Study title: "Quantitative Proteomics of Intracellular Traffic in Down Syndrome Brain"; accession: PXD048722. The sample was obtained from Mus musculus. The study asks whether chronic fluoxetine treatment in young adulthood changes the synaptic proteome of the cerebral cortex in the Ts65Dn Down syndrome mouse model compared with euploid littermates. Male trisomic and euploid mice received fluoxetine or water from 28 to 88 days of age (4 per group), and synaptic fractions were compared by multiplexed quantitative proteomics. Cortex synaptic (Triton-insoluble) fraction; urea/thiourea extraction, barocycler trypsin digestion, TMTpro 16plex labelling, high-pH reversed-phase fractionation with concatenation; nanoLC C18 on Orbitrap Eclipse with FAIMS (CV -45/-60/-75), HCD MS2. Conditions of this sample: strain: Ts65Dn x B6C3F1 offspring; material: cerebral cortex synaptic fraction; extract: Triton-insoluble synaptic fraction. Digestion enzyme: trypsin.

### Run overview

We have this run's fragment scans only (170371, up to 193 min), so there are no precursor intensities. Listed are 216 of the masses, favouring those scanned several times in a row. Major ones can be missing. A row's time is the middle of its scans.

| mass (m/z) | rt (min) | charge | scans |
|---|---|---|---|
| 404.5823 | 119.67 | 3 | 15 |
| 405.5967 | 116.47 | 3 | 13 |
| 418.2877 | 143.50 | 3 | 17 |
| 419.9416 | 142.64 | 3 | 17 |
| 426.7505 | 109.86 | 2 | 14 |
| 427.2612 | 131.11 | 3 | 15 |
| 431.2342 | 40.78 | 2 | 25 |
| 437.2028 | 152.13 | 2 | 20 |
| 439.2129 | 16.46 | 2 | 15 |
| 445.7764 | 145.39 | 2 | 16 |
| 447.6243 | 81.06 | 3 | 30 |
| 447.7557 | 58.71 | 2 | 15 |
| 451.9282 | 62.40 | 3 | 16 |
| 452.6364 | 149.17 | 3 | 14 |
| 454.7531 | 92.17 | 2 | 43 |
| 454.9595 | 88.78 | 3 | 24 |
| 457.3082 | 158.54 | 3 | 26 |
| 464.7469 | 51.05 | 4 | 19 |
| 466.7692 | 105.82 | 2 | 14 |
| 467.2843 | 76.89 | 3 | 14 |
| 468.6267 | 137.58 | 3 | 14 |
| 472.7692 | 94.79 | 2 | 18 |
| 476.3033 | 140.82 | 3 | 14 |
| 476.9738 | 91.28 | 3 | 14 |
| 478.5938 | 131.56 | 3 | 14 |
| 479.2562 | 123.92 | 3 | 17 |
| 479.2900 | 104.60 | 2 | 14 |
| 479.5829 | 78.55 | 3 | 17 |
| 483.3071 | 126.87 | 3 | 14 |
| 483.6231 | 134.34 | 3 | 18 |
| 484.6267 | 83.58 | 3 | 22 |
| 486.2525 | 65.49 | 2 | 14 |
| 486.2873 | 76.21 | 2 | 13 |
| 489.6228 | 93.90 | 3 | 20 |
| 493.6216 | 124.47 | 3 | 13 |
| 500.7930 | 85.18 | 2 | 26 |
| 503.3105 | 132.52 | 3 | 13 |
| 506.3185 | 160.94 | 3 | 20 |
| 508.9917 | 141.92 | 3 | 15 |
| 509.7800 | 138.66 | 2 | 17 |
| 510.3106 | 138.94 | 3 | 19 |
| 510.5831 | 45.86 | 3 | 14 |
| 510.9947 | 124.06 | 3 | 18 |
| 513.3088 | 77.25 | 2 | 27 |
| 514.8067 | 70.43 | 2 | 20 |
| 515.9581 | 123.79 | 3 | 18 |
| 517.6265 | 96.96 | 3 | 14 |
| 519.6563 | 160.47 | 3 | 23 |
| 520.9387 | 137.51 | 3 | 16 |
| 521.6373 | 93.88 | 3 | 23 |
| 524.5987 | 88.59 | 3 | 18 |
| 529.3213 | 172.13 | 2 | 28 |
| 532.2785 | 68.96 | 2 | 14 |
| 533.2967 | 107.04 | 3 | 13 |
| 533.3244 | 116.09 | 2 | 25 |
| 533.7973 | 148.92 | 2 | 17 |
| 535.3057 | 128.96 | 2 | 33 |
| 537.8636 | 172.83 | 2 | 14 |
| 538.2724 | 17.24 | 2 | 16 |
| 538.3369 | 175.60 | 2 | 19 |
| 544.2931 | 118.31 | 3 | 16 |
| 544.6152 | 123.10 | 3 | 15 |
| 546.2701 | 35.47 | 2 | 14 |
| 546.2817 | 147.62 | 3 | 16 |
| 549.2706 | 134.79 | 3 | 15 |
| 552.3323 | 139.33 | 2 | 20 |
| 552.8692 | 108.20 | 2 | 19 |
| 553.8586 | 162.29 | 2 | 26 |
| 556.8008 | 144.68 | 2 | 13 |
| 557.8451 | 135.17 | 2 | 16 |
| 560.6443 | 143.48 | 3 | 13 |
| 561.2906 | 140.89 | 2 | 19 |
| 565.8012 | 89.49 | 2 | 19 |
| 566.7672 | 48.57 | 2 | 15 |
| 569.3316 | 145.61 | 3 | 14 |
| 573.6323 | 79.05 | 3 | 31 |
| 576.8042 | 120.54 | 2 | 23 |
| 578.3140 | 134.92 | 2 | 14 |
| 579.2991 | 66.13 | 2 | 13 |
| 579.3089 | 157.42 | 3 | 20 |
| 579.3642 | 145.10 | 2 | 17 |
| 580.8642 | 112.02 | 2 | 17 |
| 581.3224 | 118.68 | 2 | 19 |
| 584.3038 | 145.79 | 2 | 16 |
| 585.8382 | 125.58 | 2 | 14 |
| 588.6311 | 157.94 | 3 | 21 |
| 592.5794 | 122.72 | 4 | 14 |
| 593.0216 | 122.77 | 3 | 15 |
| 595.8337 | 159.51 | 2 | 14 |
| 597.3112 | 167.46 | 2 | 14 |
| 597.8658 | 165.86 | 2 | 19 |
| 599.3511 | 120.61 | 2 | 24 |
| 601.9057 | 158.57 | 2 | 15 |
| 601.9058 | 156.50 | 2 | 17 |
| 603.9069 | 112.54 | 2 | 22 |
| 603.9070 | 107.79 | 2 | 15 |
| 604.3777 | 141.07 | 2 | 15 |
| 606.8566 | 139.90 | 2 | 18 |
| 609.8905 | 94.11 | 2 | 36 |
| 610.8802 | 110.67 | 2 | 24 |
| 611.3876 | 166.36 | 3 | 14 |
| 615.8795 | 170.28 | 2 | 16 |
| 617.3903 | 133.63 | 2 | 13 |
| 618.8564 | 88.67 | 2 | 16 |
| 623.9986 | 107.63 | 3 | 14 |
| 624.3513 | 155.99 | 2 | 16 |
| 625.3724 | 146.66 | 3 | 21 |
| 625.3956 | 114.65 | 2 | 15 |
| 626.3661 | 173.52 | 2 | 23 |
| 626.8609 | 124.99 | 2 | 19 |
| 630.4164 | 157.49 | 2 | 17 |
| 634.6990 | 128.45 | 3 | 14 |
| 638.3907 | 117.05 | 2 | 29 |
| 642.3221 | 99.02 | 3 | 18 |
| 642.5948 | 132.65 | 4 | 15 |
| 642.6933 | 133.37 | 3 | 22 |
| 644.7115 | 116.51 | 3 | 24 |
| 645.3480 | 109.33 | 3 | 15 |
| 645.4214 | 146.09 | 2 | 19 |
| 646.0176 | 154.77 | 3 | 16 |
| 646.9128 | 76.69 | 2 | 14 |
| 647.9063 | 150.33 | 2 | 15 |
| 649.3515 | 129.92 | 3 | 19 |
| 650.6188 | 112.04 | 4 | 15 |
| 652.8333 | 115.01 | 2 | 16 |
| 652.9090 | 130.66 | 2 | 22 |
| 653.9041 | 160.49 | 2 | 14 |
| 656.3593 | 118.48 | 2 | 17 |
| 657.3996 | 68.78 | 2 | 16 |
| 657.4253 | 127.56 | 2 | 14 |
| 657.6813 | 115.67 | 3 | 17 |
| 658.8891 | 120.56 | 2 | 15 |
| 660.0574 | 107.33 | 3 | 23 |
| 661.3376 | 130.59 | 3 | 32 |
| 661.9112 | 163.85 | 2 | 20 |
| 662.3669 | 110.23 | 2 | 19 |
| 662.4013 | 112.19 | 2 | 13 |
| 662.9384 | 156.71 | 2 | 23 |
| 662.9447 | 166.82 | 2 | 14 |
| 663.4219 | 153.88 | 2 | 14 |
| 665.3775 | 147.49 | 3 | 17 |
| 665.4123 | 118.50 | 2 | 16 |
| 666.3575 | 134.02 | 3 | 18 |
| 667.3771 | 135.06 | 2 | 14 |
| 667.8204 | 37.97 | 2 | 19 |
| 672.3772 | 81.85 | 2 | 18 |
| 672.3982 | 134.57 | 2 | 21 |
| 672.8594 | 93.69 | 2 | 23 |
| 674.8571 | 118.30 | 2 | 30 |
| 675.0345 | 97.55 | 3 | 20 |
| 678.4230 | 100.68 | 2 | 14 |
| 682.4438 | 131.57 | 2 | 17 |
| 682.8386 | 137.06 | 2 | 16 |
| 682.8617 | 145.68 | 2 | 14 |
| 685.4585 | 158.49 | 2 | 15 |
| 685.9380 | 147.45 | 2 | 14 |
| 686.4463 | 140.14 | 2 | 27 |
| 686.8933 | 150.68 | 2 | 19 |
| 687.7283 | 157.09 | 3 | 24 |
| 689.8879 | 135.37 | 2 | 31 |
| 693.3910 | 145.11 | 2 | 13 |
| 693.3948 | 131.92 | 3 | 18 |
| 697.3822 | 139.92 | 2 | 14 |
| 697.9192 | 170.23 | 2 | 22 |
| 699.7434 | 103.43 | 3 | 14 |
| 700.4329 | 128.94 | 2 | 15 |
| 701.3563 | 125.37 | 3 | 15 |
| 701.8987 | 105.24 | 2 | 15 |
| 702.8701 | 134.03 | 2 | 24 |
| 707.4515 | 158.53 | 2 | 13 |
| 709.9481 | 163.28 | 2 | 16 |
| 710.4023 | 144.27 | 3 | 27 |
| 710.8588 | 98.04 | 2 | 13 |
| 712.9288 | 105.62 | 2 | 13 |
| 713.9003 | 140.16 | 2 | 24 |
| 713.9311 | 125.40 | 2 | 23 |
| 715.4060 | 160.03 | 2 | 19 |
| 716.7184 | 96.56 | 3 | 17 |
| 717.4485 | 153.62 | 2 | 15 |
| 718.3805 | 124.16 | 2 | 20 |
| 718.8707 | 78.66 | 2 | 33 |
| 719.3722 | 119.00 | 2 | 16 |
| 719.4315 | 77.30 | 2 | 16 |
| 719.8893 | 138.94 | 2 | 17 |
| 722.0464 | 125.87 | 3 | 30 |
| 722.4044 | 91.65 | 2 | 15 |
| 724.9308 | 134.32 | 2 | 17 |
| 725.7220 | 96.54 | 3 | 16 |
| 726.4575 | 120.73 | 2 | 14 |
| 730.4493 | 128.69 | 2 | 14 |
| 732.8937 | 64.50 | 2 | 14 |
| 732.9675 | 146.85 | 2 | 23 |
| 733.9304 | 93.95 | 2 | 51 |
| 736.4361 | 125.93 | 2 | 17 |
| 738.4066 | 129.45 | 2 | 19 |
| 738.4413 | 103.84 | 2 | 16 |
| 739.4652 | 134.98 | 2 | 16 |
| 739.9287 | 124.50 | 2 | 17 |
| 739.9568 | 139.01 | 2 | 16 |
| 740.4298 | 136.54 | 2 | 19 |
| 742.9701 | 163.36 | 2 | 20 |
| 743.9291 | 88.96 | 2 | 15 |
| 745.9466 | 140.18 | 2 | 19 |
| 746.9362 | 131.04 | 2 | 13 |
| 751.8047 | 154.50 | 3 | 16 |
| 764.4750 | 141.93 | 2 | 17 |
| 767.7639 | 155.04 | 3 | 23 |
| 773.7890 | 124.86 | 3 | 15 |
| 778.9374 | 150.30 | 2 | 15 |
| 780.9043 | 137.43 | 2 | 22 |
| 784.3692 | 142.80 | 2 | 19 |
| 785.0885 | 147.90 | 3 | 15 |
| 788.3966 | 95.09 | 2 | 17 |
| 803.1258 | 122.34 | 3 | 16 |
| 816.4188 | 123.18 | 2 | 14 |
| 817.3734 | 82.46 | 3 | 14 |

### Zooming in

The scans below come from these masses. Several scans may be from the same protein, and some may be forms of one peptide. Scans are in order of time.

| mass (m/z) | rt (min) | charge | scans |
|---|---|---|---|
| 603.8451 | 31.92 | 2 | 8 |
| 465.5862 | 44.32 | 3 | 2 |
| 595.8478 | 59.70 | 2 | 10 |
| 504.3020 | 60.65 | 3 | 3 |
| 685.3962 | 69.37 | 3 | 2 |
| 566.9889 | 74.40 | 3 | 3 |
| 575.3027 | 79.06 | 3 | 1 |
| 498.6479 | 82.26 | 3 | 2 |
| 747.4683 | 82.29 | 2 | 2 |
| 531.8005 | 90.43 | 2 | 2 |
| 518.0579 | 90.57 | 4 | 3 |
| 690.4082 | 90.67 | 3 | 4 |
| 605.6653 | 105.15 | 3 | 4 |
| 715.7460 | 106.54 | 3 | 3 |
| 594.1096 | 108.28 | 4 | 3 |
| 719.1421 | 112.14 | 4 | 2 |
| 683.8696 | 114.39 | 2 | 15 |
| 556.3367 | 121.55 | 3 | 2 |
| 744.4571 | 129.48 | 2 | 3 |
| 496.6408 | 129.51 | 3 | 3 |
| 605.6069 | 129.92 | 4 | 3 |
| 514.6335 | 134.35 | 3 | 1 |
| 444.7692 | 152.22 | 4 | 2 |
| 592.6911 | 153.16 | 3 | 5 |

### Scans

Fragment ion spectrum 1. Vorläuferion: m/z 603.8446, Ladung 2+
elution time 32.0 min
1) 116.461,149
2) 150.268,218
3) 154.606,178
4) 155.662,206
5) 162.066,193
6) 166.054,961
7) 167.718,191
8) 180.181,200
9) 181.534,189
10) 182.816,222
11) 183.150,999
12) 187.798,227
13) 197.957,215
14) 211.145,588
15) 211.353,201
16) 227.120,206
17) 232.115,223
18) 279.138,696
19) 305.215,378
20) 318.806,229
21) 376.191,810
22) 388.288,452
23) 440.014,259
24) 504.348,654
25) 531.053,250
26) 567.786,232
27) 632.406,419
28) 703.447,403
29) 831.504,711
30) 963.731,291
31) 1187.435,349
Interpreted peaks:
  166.054 y1 +M(+15.99)
  279.138 y2 +I
  376.191 y3 +P
  504.348 b2 +K(+304.21)A
  632.406 b3 +Q
  703.447 b4 +A
  831.504 b5 +Q
  183.150 PI-28 internal
  211.145 PI internal
  305.215 cleaved tag
Peptide call: K(+304.21)AQAQPIM(+15.99) (90%)

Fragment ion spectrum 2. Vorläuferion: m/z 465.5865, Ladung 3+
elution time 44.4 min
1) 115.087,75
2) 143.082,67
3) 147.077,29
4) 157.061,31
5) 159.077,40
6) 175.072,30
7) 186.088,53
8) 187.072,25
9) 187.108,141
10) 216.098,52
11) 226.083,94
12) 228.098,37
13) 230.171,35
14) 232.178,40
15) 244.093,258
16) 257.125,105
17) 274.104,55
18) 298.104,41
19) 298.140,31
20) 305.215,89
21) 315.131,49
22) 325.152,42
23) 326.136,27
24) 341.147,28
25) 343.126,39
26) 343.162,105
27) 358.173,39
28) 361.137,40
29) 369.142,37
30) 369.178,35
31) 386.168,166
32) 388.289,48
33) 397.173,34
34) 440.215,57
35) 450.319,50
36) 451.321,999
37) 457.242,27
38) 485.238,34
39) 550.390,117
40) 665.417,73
Interpreted peaks:
  451.321 y1 +K(+304.21)
  550.390 y2 +V
  665.417 y3 +D
  143.082 b2 +AA
  257.125 b3 +N
  386.168 b4 +E
  485.238 b5 +V
  369.142 b4-17
  115.087 a2
  358.173 a4
  457.242 a5
  147.077 SS-28 internal
  157.061 SS-18 internal
  159.077 SA internal
  175.072 SS internal
  186.088 AN internal
  187.072 AD internal
  187.108 VS internal
  216.098 NE-28 internal
  226.083 NE-18 internal
  244.093 NE internal
  274.104 SAD internal
  315.131 ANE internal
  325.152 NEV-18 internal
  343.162 NEV internal
  361.137 SSAD internal
  305.215 cleaved tag
Peptide call: AANEVSSADVK(+304.21) (99%)

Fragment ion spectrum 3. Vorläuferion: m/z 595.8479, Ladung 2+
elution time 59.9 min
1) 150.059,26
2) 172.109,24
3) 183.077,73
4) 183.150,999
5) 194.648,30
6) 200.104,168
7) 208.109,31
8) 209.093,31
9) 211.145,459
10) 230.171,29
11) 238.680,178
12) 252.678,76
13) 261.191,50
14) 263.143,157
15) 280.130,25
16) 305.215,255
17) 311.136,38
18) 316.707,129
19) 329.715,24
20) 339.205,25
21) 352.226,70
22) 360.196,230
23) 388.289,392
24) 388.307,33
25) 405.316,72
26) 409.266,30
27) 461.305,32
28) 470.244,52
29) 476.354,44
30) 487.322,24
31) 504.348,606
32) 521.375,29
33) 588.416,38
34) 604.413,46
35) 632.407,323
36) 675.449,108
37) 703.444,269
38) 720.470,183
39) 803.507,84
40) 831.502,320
Compared with scan 1, this peptide measures about 15.99 Da lighter. Recurring here: that scan's b2, b3, b4 and b5. Shifted by that mass: that scan's y1 to 150.059, y2 to 263.143, y3 to 360.196.
Interpreted peaks:
  150.059 y1 +M
  263.143 y2 +I
  360.196 y3 +P
  504.348 b2 +K(+304.21)A
  632.407 b3 +Q
  703.444 b4 +A
  352.226 b4^2
  831.502 b5 +Q
  470.244 y4-18
  487.322 b2-17
  405.316 a1
  476.354 a2
  604.413 a3
  675.449 a4
  803.507 a5
  339.205 QPI internal
  305.215 cleaved tag
Peptide call: K(+304.21)AQAQPIM (85%)

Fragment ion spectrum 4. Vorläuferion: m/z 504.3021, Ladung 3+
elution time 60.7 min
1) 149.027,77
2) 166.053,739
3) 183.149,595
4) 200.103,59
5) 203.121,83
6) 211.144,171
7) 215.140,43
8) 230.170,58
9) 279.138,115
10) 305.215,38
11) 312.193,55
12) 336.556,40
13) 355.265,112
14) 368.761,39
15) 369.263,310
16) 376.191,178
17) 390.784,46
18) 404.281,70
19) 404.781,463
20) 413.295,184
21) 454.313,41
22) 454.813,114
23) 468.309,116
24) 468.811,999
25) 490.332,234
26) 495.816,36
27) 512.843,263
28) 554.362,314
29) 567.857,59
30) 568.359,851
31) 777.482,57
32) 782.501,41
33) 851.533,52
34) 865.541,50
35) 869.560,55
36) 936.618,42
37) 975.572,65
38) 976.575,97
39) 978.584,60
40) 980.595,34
Relative to scan 1, this peptide measures about 304.21 Da heavier. The peaks in common include that scan's y1, y2 and y3. Moved by the same mass: that scan's b3 to 936.618.
Interpreted peaks:
  166.053 y1 +M(+15.99)
  279.138 y2 +I
  376.191 y3 +P
  369.263 b1^2 +(+304.21)-K(+304.21)
  404.781 b2^2 +A
  936.618 b3 +Q
  468.811 b3^2
  568.359 b5^2 +AQ
  215.140 y2-64
  312.193 y3-64
  495.816 b4-17^2
  183.149 PI-28 internal
  200.103 AQ internal
  211.144 PI internal
  305.215 cleaved tag
Peptide call: (+304.21)-K(+304.21)AQAQPIM(+15.99) (99%)

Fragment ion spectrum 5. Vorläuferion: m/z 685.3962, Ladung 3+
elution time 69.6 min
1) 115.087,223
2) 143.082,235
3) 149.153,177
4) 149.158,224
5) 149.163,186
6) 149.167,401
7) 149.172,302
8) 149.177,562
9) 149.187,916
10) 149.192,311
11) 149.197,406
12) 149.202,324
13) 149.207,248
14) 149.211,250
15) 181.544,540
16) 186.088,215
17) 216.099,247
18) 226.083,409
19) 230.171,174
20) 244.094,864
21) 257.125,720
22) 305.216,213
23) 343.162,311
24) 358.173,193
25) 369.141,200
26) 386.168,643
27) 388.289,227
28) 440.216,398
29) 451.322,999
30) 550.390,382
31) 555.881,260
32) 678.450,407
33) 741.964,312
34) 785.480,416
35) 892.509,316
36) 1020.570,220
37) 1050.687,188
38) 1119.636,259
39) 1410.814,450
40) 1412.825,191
Against scan 2, this peptide measures about 659.43 Da heavier. Recurring here: scan 2's b2, b3, b4, y1 and y2.
Interpreted peaks:
  451.322 y1 +K(+304.21)
  550.390 y2 +V
  678.450 y3 +Q
  555.881 y4^2 +K(+304.21)
  741.964 y8^2
  785.480 y9^2 +S
  143.082 b2 +AA
  257.125 b3 +N
  386.168 b4 +E
  369.141 b4-17
  115.087 a2
  358.173 a4
  343.162 NEV internal
  305.216 cleaved tag
Peptide call: AANEVSSADVK(+304.21)QVK(+304.21) (99%)

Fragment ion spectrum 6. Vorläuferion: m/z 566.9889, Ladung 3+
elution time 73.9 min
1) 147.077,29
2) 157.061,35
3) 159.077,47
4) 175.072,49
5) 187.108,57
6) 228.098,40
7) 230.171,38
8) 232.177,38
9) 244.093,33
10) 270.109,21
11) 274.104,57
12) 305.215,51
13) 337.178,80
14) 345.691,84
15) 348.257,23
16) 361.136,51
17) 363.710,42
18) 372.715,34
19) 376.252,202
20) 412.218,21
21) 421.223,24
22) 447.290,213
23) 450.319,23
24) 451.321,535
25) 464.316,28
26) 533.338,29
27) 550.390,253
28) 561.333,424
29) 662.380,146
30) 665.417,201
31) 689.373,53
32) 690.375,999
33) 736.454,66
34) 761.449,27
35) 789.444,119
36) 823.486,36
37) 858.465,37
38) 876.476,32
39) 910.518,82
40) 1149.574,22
Against scan 2, the neutral mass is about 304.21 Da heavier. Shared peaks include scan 2's y1, y2 and y3. Moved by the same mass: scan 2's b2 to 447.290, b3 to 561.333, b4 to 690.375, b5 to 789.444.
Interpreted peaks:
  451.321 y1 +K(+304.21)
  550.390 y2 +V
  665.417 y3 +D
  736.454 y4 +A
  823.486 y5 +S
  910.518 y6 +S
  376.252 b1 +(+304.21)-A
  447.290 b2 +A
  561.333 b3 +N
  690.375 b4 +E
  789.444 b5 +V
  876.476 b6 +S
  1149.574 b9 +SAD
  858.465 b6-18
  348.257 a1
  533.338 a3
  662.380 a4
  761.449 a5
  147.077 SS-28 internal
  157.061 SS-18 internal
  159.077 SA internal
  175.072 SS internal
  187.108 VS internal
  244.093 NE internal
  274.104 SAD internal
  361.136 SSAD internal
  305.215 cleaved tag
Peptide call: (+304.21)-AANEVSSADVK(+304.21) (99%)

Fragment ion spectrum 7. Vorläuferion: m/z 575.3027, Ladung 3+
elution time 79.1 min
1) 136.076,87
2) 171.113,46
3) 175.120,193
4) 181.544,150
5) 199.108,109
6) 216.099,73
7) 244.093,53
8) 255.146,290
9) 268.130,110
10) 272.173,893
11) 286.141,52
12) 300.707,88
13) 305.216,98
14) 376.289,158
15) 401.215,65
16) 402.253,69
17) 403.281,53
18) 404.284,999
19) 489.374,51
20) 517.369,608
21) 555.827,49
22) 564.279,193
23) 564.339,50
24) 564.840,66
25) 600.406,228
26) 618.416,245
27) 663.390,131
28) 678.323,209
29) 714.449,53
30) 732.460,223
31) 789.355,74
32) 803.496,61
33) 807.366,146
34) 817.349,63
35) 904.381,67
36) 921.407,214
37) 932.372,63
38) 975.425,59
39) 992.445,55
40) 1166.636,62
Interpreted peaks:
  175.120 y1 +R
  272.173 y2 +P
  401.215 y3 +E
  564.279 y4 +Y
  678.323 y5 +N
  807.366 y6 +E
  921.407 y7 +N
  992.445 y8 +A
  404.284 b1 +(+304.21)-V
  517.369 b2 +I
  618.416 b3 +T
  732.460 b4 +N
  803.496 b5 +A
  255.146 y2-17
  789.355 y6-18
  904.381 y7-17
  975.425 y8-17
  600.406 b3-18
  714.449 b4-18
  376.289 a1
  489.374 a2
  216.099 TN internal
  244.093 NE internal
  136.076 immonium Y
  305.216 cleaved tag
Peptide call: (+304.21)-VITNANENYEPR (99%)

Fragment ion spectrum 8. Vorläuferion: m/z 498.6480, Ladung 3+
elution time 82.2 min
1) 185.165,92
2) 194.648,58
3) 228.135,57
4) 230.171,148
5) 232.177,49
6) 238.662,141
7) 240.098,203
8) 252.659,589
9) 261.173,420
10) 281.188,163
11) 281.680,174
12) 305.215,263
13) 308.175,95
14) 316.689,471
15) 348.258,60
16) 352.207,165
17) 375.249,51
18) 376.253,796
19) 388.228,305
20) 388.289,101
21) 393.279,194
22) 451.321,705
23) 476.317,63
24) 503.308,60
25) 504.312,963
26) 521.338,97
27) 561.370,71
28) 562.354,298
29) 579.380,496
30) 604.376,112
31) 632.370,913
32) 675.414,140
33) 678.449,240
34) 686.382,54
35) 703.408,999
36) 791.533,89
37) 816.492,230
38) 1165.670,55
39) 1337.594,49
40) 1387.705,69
Interpreted peaks:
  451.321 y1 +K(+304.21)
  579.380 y2 +Q
  678.449 y3 +V
  791.533 y4 +L
  376.253 b1 +(+304.21)-A
  504.312 b2 +Q
  632.370 b3 +Q
  703.408 b4 +A
  816.492 b5 +L
  561.370 y2-18
  562.354 y2-17
  281.680 y2-17^2
  686.382 b4-17
  348.258 a1
  476.317 a2
  604.376 a3
  675.414 a4
  228.135 VQ internal
  305.215 cleaved tag
Peptide call: (+304.21)-AQQALVQK(+304.21) (99%)

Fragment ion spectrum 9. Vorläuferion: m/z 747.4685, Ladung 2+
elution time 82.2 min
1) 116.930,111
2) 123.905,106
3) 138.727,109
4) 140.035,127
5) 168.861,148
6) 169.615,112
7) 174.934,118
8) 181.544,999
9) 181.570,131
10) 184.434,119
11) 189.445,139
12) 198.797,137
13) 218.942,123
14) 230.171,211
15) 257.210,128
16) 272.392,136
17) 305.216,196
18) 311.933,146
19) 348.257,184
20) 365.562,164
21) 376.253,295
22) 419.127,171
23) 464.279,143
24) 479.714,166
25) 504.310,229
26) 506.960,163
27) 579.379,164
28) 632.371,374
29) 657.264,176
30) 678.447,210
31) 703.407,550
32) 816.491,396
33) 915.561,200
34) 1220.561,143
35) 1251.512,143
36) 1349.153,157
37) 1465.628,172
Same neutral mass as scan 8, at another charge and at about the same time. The peaks in common include scan 8's b1, b2, b3, b4, b5, y2 and y3.
Interpreted peaks:
  579.379 y2 +QK(+304.21)
  678.447 y3 +V
  376.253 b1 +(+304.21)-A
  504.310 b2 +Q
  632.371 b3 +Q
  703.407 b4 +A
  816.491 b5 +L
  915.561 b6 +V
  348.257 a1
  305.216 cleaved tag
Peptide call: (+304.21)-AQQALVQK(+304.21) (99%)

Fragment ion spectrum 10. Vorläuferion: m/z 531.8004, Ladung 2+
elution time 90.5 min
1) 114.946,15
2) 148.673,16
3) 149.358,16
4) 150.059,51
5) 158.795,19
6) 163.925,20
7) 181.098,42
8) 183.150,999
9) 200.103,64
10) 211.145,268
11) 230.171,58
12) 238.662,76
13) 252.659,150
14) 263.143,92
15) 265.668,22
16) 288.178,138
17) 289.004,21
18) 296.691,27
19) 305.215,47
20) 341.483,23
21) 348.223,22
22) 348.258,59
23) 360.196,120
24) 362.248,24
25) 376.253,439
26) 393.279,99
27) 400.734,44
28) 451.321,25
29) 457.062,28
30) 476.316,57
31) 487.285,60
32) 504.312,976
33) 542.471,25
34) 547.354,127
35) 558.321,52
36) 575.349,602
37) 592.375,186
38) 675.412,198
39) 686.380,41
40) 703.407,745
Against scan 3, this peptide measures about 128.10 Da lighter. The peaks in common include scan 3's y1, y2 and y3. Moved by the same mass: that scan's b2 to 376.253 (b1 here), b3 to 504.312 (b2 here), b4 to 575.349 (b3 here), b5 to 703.407 (b4 here).
Interpreted peaks:
  150.059 y1 +M
  263.143 y2 +I
  360.196 y3 +P
  376.253 b1 +(+304.21)-A
  504.312 b2 +Q
  575.349 b3 +A
  703.407 b4 +Q
  487.285 b2-17
  558.321 b3-17
  686.380 b4-17
  348.258 a1
  476.316 a2
  547.354 a3
  675.412 a4
  183.150 PI-28 internal
  200.103 QA internal
  211.145 PI internal
  305.215 cleaved tag
Peptide call: (+304.21)-AQAQPIM (99%)

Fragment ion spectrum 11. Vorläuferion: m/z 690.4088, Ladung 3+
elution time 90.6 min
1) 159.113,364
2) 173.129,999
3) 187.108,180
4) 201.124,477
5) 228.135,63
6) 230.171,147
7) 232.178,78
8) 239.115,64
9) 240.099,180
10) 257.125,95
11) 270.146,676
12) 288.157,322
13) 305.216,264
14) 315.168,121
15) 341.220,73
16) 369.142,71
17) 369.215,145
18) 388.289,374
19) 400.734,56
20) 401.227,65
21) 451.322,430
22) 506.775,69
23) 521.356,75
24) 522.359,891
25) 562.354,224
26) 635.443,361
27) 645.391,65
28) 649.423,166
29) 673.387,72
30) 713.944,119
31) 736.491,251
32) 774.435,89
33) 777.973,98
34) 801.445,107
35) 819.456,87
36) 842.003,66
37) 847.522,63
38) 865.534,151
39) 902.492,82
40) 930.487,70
Interpreted peaks:
  451.322 y1 +K(+304.21)
  522.359 y2 +A
  635.443 y3 +I
  736.491 y4 +T
  865.534 y5 +E
  649.423 y6^2 +K(+304.21)
  713.944 y7^2 +E
  777.973 y8^2 +Q
  842.003 y9^2 +Q
  201.124 b2 +SI
  288.157 b3 +S
  774.435 b11^2
  847.522 y5-18
  270.146 b3-18
  369.215 b4-18
  801.445 b12-17^2
  173.129 a2
  159.113 SV-28 internal
  187.108 SV internal
  228.135 VQ internal
  257.125 QQ internal
  315.168 SVQ internal
  562.354 EK(+304.21) internal
  819.456 QEK(+304.21)E internal
  305.216 cleaved tag
Peptide call: SISVQQEK(+304.21)ETIAK(+304.21) (99%)

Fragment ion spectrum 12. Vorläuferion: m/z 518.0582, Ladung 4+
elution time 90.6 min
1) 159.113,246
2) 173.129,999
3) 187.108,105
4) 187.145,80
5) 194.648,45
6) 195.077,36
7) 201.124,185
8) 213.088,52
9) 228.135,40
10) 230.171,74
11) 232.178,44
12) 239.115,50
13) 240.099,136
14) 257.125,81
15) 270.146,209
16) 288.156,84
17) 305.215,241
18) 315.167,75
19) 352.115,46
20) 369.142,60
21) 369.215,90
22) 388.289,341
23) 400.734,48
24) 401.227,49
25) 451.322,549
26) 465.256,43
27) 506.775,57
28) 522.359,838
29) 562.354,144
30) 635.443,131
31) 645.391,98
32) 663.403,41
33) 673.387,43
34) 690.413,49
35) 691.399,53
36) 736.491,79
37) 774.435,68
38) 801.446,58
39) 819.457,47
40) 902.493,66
The same neutral mass as scan 11, in a different charge state and at about the same time. Recurring here: that scan's b2, b3, b11^2, y1, y2, y3 and y4.
Interpreted peaks:
  451.322 y1 +K(+304.21)
  522.359 y2 +A
  635.443 y3 +I
  736.491 y4 +T
  201.124 b2 +SI
  288.156 b3 +S
  774.435 b11^2
  270.146 b3-18
  369.215 b4-18
  801.446 b12-17^2
  173.129 a2
  690.413 prec^3
  159.113 SV-28 internal
  187.108 SV internal
  228.135 VQ internal
  257.125 QQ internal
  315.167 SVQ internal
  562.354 EK(+304.21) internal
  645.391 K(+304.21)ET-18 internal
  663.403 K(+304.21)ET internal
  673.387 EK(+304.21)E-18 internal
  691.399 EK(+304.21)E internal
  819.457 QEK(+304.21)E internal
  305.215 cleaved tag
Peptide call: SISVQQEK(+304.21)ETIAK(+304.21) (99%)

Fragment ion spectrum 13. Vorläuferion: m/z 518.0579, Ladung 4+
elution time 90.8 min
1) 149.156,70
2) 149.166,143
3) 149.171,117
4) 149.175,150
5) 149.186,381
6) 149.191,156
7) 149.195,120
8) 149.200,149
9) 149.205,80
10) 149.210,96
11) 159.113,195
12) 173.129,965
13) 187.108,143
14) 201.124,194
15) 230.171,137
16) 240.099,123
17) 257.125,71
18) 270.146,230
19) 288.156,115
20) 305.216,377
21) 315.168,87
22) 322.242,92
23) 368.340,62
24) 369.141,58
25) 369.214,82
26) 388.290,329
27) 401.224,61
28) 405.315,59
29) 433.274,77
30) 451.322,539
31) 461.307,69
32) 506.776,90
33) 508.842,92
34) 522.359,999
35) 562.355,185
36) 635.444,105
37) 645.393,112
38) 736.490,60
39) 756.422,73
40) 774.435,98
Same precursor as scan 12 and at about the same time. Recurring here: that scan's b2, b3, b11^2, y1, y2, y3 and y4.
Interpreted peaks:
  451.322 y1 +K(+304.21)
  522.359 y2 +A
  635.444 y3 +I
  736.490 y4 +T
  433.274 y5^2 +E
  201.124 b2 +SI
  288.156 b3 +S
  774.435 b11^2
  270.146 b3-18
  369.214 b4-18
  173.129 a2
  159.113 SV-28 internal
  187.108 SV internal
  257.125 QQ internal
  315.168 SVQ internal
  562.355 EK(+304.21) internal
  305.216 cleaved tag
Peptide call: SISVQQEK(+304.21)ETIAK(+304.21) (99%)

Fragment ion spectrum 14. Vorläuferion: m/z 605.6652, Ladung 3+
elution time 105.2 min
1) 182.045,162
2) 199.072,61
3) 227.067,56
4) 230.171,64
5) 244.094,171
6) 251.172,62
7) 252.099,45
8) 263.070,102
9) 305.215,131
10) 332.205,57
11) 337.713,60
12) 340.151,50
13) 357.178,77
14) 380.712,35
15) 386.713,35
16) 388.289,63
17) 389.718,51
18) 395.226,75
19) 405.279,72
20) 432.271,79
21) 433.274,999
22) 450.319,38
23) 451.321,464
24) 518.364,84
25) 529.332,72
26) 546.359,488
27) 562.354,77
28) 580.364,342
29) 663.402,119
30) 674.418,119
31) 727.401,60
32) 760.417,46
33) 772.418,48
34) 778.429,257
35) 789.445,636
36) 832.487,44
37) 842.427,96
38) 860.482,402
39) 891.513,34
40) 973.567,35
Interpreted peaks:
  451.321 y1 +K(+304.21)
  580.364 y2 +E
  727.401 y3 +M(+15.99)
  842.427 y4 +D
  433.274 b1 +(+304.21)-Q
  546.359 b2 +I
  674.418 b3 +Q
  789.445 b4 +D
  860.482 b5 +A
  973.567 b6 +I
  562.354 y2-18
  663.402 y3-64
  778.429 y4-64
  891.513 y5-64
  529.332 b2-17
  772.418 b4-17
  405.279 a1
  518.364 a2
  832.487 a5
  244.094 QD internal
  263.070 DM(+15.99) internal
  357.178 IQD internal
  305.215 cleaved tag
Peptide call: (+304.21)-QIQDAIDM(+15.99)EK(+304.21) (99%)

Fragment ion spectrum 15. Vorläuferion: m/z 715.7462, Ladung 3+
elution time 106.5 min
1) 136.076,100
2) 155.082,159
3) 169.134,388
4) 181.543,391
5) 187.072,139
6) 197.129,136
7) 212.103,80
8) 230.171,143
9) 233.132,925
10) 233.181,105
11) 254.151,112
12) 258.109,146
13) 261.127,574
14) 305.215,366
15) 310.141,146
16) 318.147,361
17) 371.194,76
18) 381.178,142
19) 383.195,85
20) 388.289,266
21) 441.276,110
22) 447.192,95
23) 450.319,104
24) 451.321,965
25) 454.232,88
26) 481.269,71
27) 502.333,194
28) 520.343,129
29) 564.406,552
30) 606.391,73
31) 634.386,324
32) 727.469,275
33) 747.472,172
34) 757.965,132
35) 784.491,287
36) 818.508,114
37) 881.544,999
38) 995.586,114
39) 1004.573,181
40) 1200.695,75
Interpreted peaks: no assignments
Peptide call: not identified

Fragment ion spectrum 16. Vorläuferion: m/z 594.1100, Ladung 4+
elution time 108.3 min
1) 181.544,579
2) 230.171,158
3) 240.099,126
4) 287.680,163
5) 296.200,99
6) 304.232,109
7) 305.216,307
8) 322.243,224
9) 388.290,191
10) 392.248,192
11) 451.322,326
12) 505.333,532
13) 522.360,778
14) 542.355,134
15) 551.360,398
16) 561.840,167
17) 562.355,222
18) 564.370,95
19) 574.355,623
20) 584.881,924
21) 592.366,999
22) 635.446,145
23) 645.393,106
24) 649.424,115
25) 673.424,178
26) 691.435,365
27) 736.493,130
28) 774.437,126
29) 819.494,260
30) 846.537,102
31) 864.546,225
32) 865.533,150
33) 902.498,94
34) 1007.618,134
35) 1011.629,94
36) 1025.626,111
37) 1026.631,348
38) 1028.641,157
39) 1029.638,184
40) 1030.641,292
Compared with scan 11, this peptide measures about 304.21 Da heavier. Shared peaks include that scan's y1, y2, y3, y4, y5 and y6^2. Shifted by that mass: scan 11's b2 to 505.333, b3 to 592.366.
Interpreted peaks:
  451.322 y1 +K(+304.21)
  522.360 y2 +A
  635.446 y3 +I
  736.493 y4 +T
  865.533 y5 +E
  649.424 y6^2 +K(+304.21)
  392.248 b1 +(+304.21)-S
  505.333 b2 +I
  592.366 b3 +S
  691.435 b4 +V
  819.494 b5 +Q
  574.355 b3-18
  673.424 b4-18
  564.370 a3
  562.355 EK(+304.21) internal
  305.216 cleaved tag
Peptide call: (+304.21)-SISVQQEK(+304.21)ETIAK(+304.21) (99%)

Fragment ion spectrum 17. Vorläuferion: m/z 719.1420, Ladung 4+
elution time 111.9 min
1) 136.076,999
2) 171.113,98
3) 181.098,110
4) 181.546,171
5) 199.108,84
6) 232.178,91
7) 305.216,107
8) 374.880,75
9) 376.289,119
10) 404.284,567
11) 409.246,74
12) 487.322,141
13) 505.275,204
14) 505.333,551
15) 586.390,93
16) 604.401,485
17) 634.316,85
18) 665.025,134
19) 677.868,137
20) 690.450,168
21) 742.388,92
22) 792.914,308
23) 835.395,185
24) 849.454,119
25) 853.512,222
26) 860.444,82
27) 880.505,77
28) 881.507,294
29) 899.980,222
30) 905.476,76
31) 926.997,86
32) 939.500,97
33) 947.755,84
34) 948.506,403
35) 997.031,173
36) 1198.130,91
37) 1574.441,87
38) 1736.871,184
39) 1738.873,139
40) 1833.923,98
Interpreted peaks:
  505.275 y5
  634.316 y6 +E
  835.395 y8 +SN
  677.868 y10^2 +SK(+304.21)
  742.388 y11^2 +E
  792.914 y12^2 +T
  849.454 y13^2 +I
  899.980 y14^2 +T
  948.506 y15^2 +P
  997.031 y16^2 +P
  665.025 y16^3
  404.284 b1 +(+304.21)-V
  505.333 b2 +T
  604.401 b3 +V
  881.507 b5 +NY
  939.500 y15-18^2
  487.322 b2-18
  586.390 b3-18
  376.289 a1
  853.512 a5
  171.113 PT-28 internal
  181.098 PT-18 internal
  199.108 PT internal
  409.246 PPTI internal
  136.076 immonium Y
  305.216 cleaved tag
Peptide call: (+304.21)-VTVNYPPTITESK(+304.21)SNEATTGR (99%)

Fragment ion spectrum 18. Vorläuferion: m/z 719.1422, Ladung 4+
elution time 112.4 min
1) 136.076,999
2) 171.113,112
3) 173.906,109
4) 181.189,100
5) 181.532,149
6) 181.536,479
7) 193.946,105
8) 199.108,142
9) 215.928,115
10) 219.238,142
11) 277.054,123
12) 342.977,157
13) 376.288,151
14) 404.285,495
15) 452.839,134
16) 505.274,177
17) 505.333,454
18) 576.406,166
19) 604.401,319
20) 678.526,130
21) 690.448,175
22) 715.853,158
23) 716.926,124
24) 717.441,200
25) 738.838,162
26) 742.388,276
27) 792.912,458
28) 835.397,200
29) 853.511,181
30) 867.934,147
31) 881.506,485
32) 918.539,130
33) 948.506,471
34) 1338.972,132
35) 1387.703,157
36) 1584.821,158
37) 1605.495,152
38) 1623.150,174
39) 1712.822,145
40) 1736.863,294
The same precursor as scan 17 and at about the same time. Recurring here: that scan's b2, b3, b5, y5, y8, y11^2, y12^2 and y15^2.
Interpreted peaks:
  505.274 y5
  835.397 y8 +SNE
  742.388 y11^2 +ESK(+304.21)
  1584.821 y12 +T
  792.912 y12^2
  948.506 y15^2 +PTI
  404.285 b1 +(+304.21)-V
  505.333 b2 +T
  604.401 b3 +V
  881.506 b5 +NY
  376.288 a1
  576.406 a3
  853.511 a5
  171.113 PT-28 internal
  199.108 PT internal
  136.076 immonium Y
Peptide call: (+304.21)-VTVNYPPTITESK(+304.21)SNEATTGR (90%)

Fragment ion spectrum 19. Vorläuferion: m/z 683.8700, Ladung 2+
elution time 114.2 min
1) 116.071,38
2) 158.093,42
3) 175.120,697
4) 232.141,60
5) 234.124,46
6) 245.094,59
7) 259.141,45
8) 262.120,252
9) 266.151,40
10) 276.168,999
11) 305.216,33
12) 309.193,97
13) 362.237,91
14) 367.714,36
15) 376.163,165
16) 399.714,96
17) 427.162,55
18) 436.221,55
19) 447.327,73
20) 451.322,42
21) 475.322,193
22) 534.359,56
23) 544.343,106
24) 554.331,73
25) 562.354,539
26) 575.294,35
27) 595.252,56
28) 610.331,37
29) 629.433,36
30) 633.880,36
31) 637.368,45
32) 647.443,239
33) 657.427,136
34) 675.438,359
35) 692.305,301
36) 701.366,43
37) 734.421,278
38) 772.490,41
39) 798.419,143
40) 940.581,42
Interpreted peaks: no assignments
Peptide call: not identified

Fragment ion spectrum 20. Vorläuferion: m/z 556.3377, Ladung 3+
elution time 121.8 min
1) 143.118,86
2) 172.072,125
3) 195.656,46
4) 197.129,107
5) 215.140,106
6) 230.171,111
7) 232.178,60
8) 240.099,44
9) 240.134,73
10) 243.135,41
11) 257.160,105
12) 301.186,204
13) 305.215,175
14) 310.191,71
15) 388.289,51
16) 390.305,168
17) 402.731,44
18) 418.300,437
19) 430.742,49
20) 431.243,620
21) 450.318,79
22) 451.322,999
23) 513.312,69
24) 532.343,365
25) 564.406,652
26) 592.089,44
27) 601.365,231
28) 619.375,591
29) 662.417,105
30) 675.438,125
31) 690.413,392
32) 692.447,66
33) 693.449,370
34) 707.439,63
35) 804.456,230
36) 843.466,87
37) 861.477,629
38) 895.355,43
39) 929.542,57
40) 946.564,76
Interpreted peaks:
  451.322 y1 +K(+304.21)
  564.406 y2 +I
  693.449 y3 +E
  418.300 b1 +(+304.21)-I
  532.343 b2 +N
  619.375 b3 +S
  690.413 b4 +A
  804.456 b5 +N
  861.477 b6 +G
  675.438 y3-18
  601.365 b3-18
  843.466 b6-18
  390.305 a1
  662.417 a4
  172.072 NG internal
  215.140 LE-28 internal
  243.135 LE internal
  305.215 cleaved tag
Peptide call: (+304.21)-INSANGLEIK(+304.21) (99%)

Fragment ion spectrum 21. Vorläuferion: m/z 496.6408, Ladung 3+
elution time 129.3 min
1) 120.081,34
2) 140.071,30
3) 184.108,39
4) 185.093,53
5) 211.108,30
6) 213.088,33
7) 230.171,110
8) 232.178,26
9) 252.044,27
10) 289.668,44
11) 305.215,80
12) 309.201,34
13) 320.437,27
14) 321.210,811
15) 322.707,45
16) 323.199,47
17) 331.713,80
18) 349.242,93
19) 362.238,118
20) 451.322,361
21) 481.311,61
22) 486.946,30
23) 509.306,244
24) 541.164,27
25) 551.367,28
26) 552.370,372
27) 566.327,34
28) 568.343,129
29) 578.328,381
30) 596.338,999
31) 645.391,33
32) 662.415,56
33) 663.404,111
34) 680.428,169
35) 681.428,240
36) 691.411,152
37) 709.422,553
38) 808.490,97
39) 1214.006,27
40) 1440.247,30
Interpreted peaks:
  451.322 y1 +K(+304.21)
  552.370 y2 +T
  680.428 y3 +Q
  362.238 b1 +(+304.21)-G
  509.306 b2 +F
  596.338 b3 +S
  709.422 b4 +L
  808.490 b5 +V
  662.415 y3-18
  663.404 y3-17
  331.713 y3-18^2
  578.328 b3-18
  691.411 b4-18
  481.311 a2
  568.343 a3
  681.428 a4
  120.081 immonium F
  305.215 cleaved tag
Peptide call: (+304.21)-GFSLVQTK(+304.21) (99%)

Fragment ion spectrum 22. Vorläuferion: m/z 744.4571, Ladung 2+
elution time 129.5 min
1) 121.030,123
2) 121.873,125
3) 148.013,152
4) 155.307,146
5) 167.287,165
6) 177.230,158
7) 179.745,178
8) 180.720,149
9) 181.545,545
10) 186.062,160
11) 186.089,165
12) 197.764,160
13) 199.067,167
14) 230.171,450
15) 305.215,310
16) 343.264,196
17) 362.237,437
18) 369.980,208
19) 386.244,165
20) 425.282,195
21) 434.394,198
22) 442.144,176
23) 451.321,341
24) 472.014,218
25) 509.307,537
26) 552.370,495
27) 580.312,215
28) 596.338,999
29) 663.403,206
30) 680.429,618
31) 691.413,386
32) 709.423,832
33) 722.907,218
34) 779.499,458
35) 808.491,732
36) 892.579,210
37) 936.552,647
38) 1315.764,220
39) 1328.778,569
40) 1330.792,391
Same neutral mass as scan 21, in a different charge state and at about the same time. Recurring here: scan 21's b1, b2, b3, b4, b5, y1, y2 and y3.
Interpreted peaks:
  451.321 y1 +K(+304.21)
  552.370 y2 +T
  680.429 y3 +Q
  779.499 y4 +V
  892.579 y5 +L
  362.237 b1 +(+304.21)-G
  509.307 b2 +F
  596.338 b3 +S
  709.423 b4 +L
  808.491 b5 +V
  936.552 b6 +Q
  663.403 y3-17
  691.413 b4-18
  305.215 cleaved tag
Peptide call: (+304.21)-GFSLVQTK(+304.21) (99%)

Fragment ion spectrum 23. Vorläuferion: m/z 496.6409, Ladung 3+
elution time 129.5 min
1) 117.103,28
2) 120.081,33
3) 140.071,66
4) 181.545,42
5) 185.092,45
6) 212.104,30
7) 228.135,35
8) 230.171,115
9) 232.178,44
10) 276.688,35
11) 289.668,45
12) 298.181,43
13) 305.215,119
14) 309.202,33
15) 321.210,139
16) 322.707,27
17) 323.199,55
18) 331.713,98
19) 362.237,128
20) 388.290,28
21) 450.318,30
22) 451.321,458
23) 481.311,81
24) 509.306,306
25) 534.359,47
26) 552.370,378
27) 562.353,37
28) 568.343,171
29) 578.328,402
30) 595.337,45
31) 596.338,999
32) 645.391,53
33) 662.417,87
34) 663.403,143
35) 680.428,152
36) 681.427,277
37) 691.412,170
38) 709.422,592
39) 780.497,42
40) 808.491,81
Same precursor as scan 21 and at about the same time. Shared peaks include that scan's b1, b2, b3, b4, b5, y1, y2 and y3.
Interpreted peaks:
  451.321 y1 +K(+304.21)
  552.370 y2 +T
  276.688 y2^2
  680.428 y3 +Q
  362.237 b1 +(+304.21)-G
  509.306 b2 +F
  596.338 b3 +S
  709.422 b4 +L
  808.491 b5 +V
  534.359 y2-18
  662.417 y3-18
  663.403 y3-17
  331.713 y3-18^2
  578.328 b3-18
  691.412 b4-18
  481.311 a2
  568.343 a3
  681.427 a4
  780.497 a5
  228.135 VQ internal
  120.081 immonium F
  305.215 cleaved tag
Peptide call: (+304.21)-GFSLVQTK(+304.21) (99%)

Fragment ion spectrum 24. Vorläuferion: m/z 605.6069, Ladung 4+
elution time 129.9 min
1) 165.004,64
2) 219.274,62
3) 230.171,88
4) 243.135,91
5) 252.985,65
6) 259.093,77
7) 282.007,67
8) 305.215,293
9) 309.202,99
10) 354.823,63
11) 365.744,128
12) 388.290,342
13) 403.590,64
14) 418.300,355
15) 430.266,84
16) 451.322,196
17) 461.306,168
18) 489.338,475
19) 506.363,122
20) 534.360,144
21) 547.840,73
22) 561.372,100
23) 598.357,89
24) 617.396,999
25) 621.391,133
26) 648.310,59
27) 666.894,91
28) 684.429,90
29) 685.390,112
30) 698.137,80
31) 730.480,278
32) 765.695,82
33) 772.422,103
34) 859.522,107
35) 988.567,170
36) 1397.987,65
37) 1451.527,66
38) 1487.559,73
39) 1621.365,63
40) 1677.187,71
Interpreted peaks:
  451.322 y1 +K(+304.21)
  598.357 y2 +M(+15.99)
  685.390 y3 +S
  772.422 y4 +S
  666.894 y6^2 +K(+304.21)Q
  418.300 b1 +(+304.21)-I
  489.338 b2 +A
  617.396 b3 +Q
  730.480 b4 +L
  859.522 b5 +E
  988.567 b6 +E
  534.360 y2-64
  621.391 y3-64
  243.135 LE internal
  259.093 EE internal
  561.372 K(+304.21)Q internal
  305.215 cleaved tag
Peptide call: (+304.21)-IAQLEEVK(+304.21)QSSM(+15.99)K(+304.21) (99%)

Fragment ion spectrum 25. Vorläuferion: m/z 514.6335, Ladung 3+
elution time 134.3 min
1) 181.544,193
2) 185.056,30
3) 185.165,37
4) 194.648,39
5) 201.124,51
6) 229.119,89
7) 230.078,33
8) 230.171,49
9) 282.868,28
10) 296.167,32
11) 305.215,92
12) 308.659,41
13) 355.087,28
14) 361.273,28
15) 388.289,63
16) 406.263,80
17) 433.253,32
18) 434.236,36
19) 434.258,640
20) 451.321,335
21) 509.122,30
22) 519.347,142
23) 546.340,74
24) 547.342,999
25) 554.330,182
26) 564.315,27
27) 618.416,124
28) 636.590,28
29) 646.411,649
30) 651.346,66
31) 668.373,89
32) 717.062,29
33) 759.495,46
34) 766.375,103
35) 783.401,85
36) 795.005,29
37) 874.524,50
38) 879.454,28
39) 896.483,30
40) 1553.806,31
Interpreted peaks:
  451.321 y1 +K(+304.21)
  554.330 y2 +C
  668.373 y3 +N
  783.401 y4 +D
  896.483 y5 +L
  434.258 b1 +(+304.21)-E
  547.342 b2 +L
  646.411 b3 +V
  759.495 b4 +L
  874.524 b5 +D
  651.346 y3-17
  766.375 y4-17
  879.454 y5-17
  406.263 a1
  519.347 a2
  618.416 a3
  201.124 LD-28 internal
  229.119 LD internal
  230.078 DN internal
  305.215 cleaved tag
Peptide call: (+304.21)-ELVLDNCK(+304.21) (99%)

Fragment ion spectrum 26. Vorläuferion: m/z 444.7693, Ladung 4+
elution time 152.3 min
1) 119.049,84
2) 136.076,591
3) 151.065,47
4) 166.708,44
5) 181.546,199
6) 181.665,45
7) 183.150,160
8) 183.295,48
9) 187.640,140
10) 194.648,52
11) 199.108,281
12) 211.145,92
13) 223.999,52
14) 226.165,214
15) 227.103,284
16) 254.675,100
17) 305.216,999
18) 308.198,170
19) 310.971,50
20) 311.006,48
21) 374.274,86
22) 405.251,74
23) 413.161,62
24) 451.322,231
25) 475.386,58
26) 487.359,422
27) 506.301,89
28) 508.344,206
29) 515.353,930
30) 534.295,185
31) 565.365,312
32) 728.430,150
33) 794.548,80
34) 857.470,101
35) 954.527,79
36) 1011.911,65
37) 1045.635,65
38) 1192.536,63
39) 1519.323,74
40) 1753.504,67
Interpreted peaks:
  451.322 y1 +K(+304.21)
  226.165 y1^2
  508.344 y2 +G
  254.675 y2^2
  565.365 y3 +G
  728.430 y4 +Y
  857.470 y5 +E
  954.527 y6 +P
  515.353 b2 +(+304.21)-PL
  374.274 a1
  487.359 a2
  183.150 LP-28 internal
  199.108 PE-28 internal
  211.145 LP internal
  227.103 PE internal
  308.198 LPP internal
  405.251 PPLP internal
  534.295 PPLPE internal
  136.076 immonium Y
  305.216 cleaved tag
Peptide call: (+304.21)-PLPPLPEYGGK(+304.21) (99%)

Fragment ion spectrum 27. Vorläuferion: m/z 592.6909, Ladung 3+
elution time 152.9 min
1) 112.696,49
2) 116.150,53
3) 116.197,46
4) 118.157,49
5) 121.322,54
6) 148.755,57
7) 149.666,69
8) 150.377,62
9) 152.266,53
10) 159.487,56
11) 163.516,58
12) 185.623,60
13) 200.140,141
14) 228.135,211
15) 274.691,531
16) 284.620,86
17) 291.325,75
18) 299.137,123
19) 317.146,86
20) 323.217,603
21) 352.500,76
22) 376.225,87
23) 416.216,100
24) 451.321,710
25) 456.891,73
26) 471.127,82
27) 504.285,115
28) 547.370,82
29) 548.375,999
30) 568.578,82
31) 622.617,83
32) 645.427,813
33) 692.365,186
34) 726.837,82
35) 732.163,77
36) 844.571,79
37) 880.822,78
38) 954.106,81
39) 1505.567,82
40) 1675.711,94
Interpreted peaks:
  451.321 y1 +K(+304.21)
  548.375 y2 +P
  274.691 y2^2
  645.427 y3 +P
  323.217 y3^2
  317.146 b3 +TSQ
  416.216 b4 +V
  692.365 b6 +YL
  299.137 b3-18
  200.140 QV-28 internal
  228.135 QV internal
  376.225 VYL internal
  504.285 QVYL internal
Peptide call: TSQVYLIVQVPPK(+304.21) (99%)

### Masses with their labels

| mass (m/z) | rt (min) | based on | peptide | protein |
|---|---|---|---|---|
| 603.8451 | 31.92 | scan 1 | K(+304.21)AQAQPIM(+15.99) | Atp5pb |
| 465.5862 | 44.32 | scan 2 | AANEVSSADVK(+304.21) | Lsamp |
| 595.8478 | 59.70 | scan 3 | K(+304.21)AQAQPIM | Atp5pb |
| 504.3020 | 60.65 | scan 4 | (+304.21)-K(+304.21)AQAQPIM(+15.99) | Atp5pb |
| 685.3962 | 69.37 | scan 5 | AANEVSSADVK(+304.21)QVK(+304.21) | Lsamp |
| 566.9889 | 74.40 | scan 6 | (+304.21)-AANEVSSADVK(+304.21) | Lsamp |
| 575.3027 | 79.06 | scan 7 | (+304.21)-VITNANENYEPR | C1qb |
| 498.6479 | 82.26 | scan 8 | (+304.21)-AQQALVQK(+304.21) | Atp5pb |
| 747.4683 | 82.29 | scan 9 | (+304.21)-AQQALVQK(+304.21) | Atp5pb |
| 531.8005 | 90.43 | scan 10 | (+304.21)-AQAQPIM | Atp5pb |
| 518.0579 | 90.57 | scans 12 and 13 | SISVQQEK(+304.21)ETIAK(+304.21) | Atp5pb |
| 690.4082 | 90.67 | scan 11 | SISVQQEK(+304.21)ETIAK(+304.21) | Atp5pb |
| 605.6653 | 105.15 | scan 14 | (+304.21)-QIQDAIDM(+15.99)EK(+304.21) | Atp5pb |
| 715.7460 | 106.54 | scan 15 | unknown | - |
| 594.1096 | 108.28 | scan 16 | (+304.21)-SISVQQEK(+304.21)ETIAK(+304.21) | Atp5pb |
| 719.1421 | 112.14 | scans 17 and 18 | (+304.21)-VTVNYPPTITESK(+304.21)SNEATTGR | Lsamp |
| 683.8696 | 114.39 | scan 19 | unknown | - |
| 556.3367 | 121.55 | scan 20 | (+304.21)-INSANGLEIK(+304.21) | Lsamp |
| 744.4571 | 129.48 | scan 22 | (+304.21)-GFSLVQTK(+304.21) | Rp2 |
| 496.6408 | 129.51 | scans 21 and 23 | (+304.21)-GFSLVQTK(+304.21) | Rp2 |
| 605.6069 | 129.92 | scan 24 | (+304.21)-IAQLEEVK(+304.21)QSSM(+15.99)K(+304.21) | Atp5pb |
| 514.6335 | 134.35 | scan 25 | (+304.21)-ELVLDNCK(+304.21) | Anp32a (or a close relative) |
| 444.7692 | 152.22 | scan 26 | (+304.21)-PLPPLPEYGGK(+304.21) | Atp5pb |
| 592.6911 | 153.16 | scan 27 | TSQVYLIVQVPPK(+304.21) | Lsamp |

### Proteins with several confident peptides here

- Scans 1, 3, 4, 8, 9, 10, 11, 12, 13, 14, 16, 24 and 26: 7 peptides of ATP synthase peripheral stalk subunit b, mitochondrial (Atp5pb, Q9CQQ7). These scans cover residues 43-53, 132-162, 226-238 and 249-256 of its 256 residues.
- Scans 2, 5, 6, 17, 18, 20 and 27: 5 peptides of Limbic system-associated membrane protein (Lsamp, Q8BLK3). These scans cover residues 121-133, 199-233 and 258-267 of its 341 residues.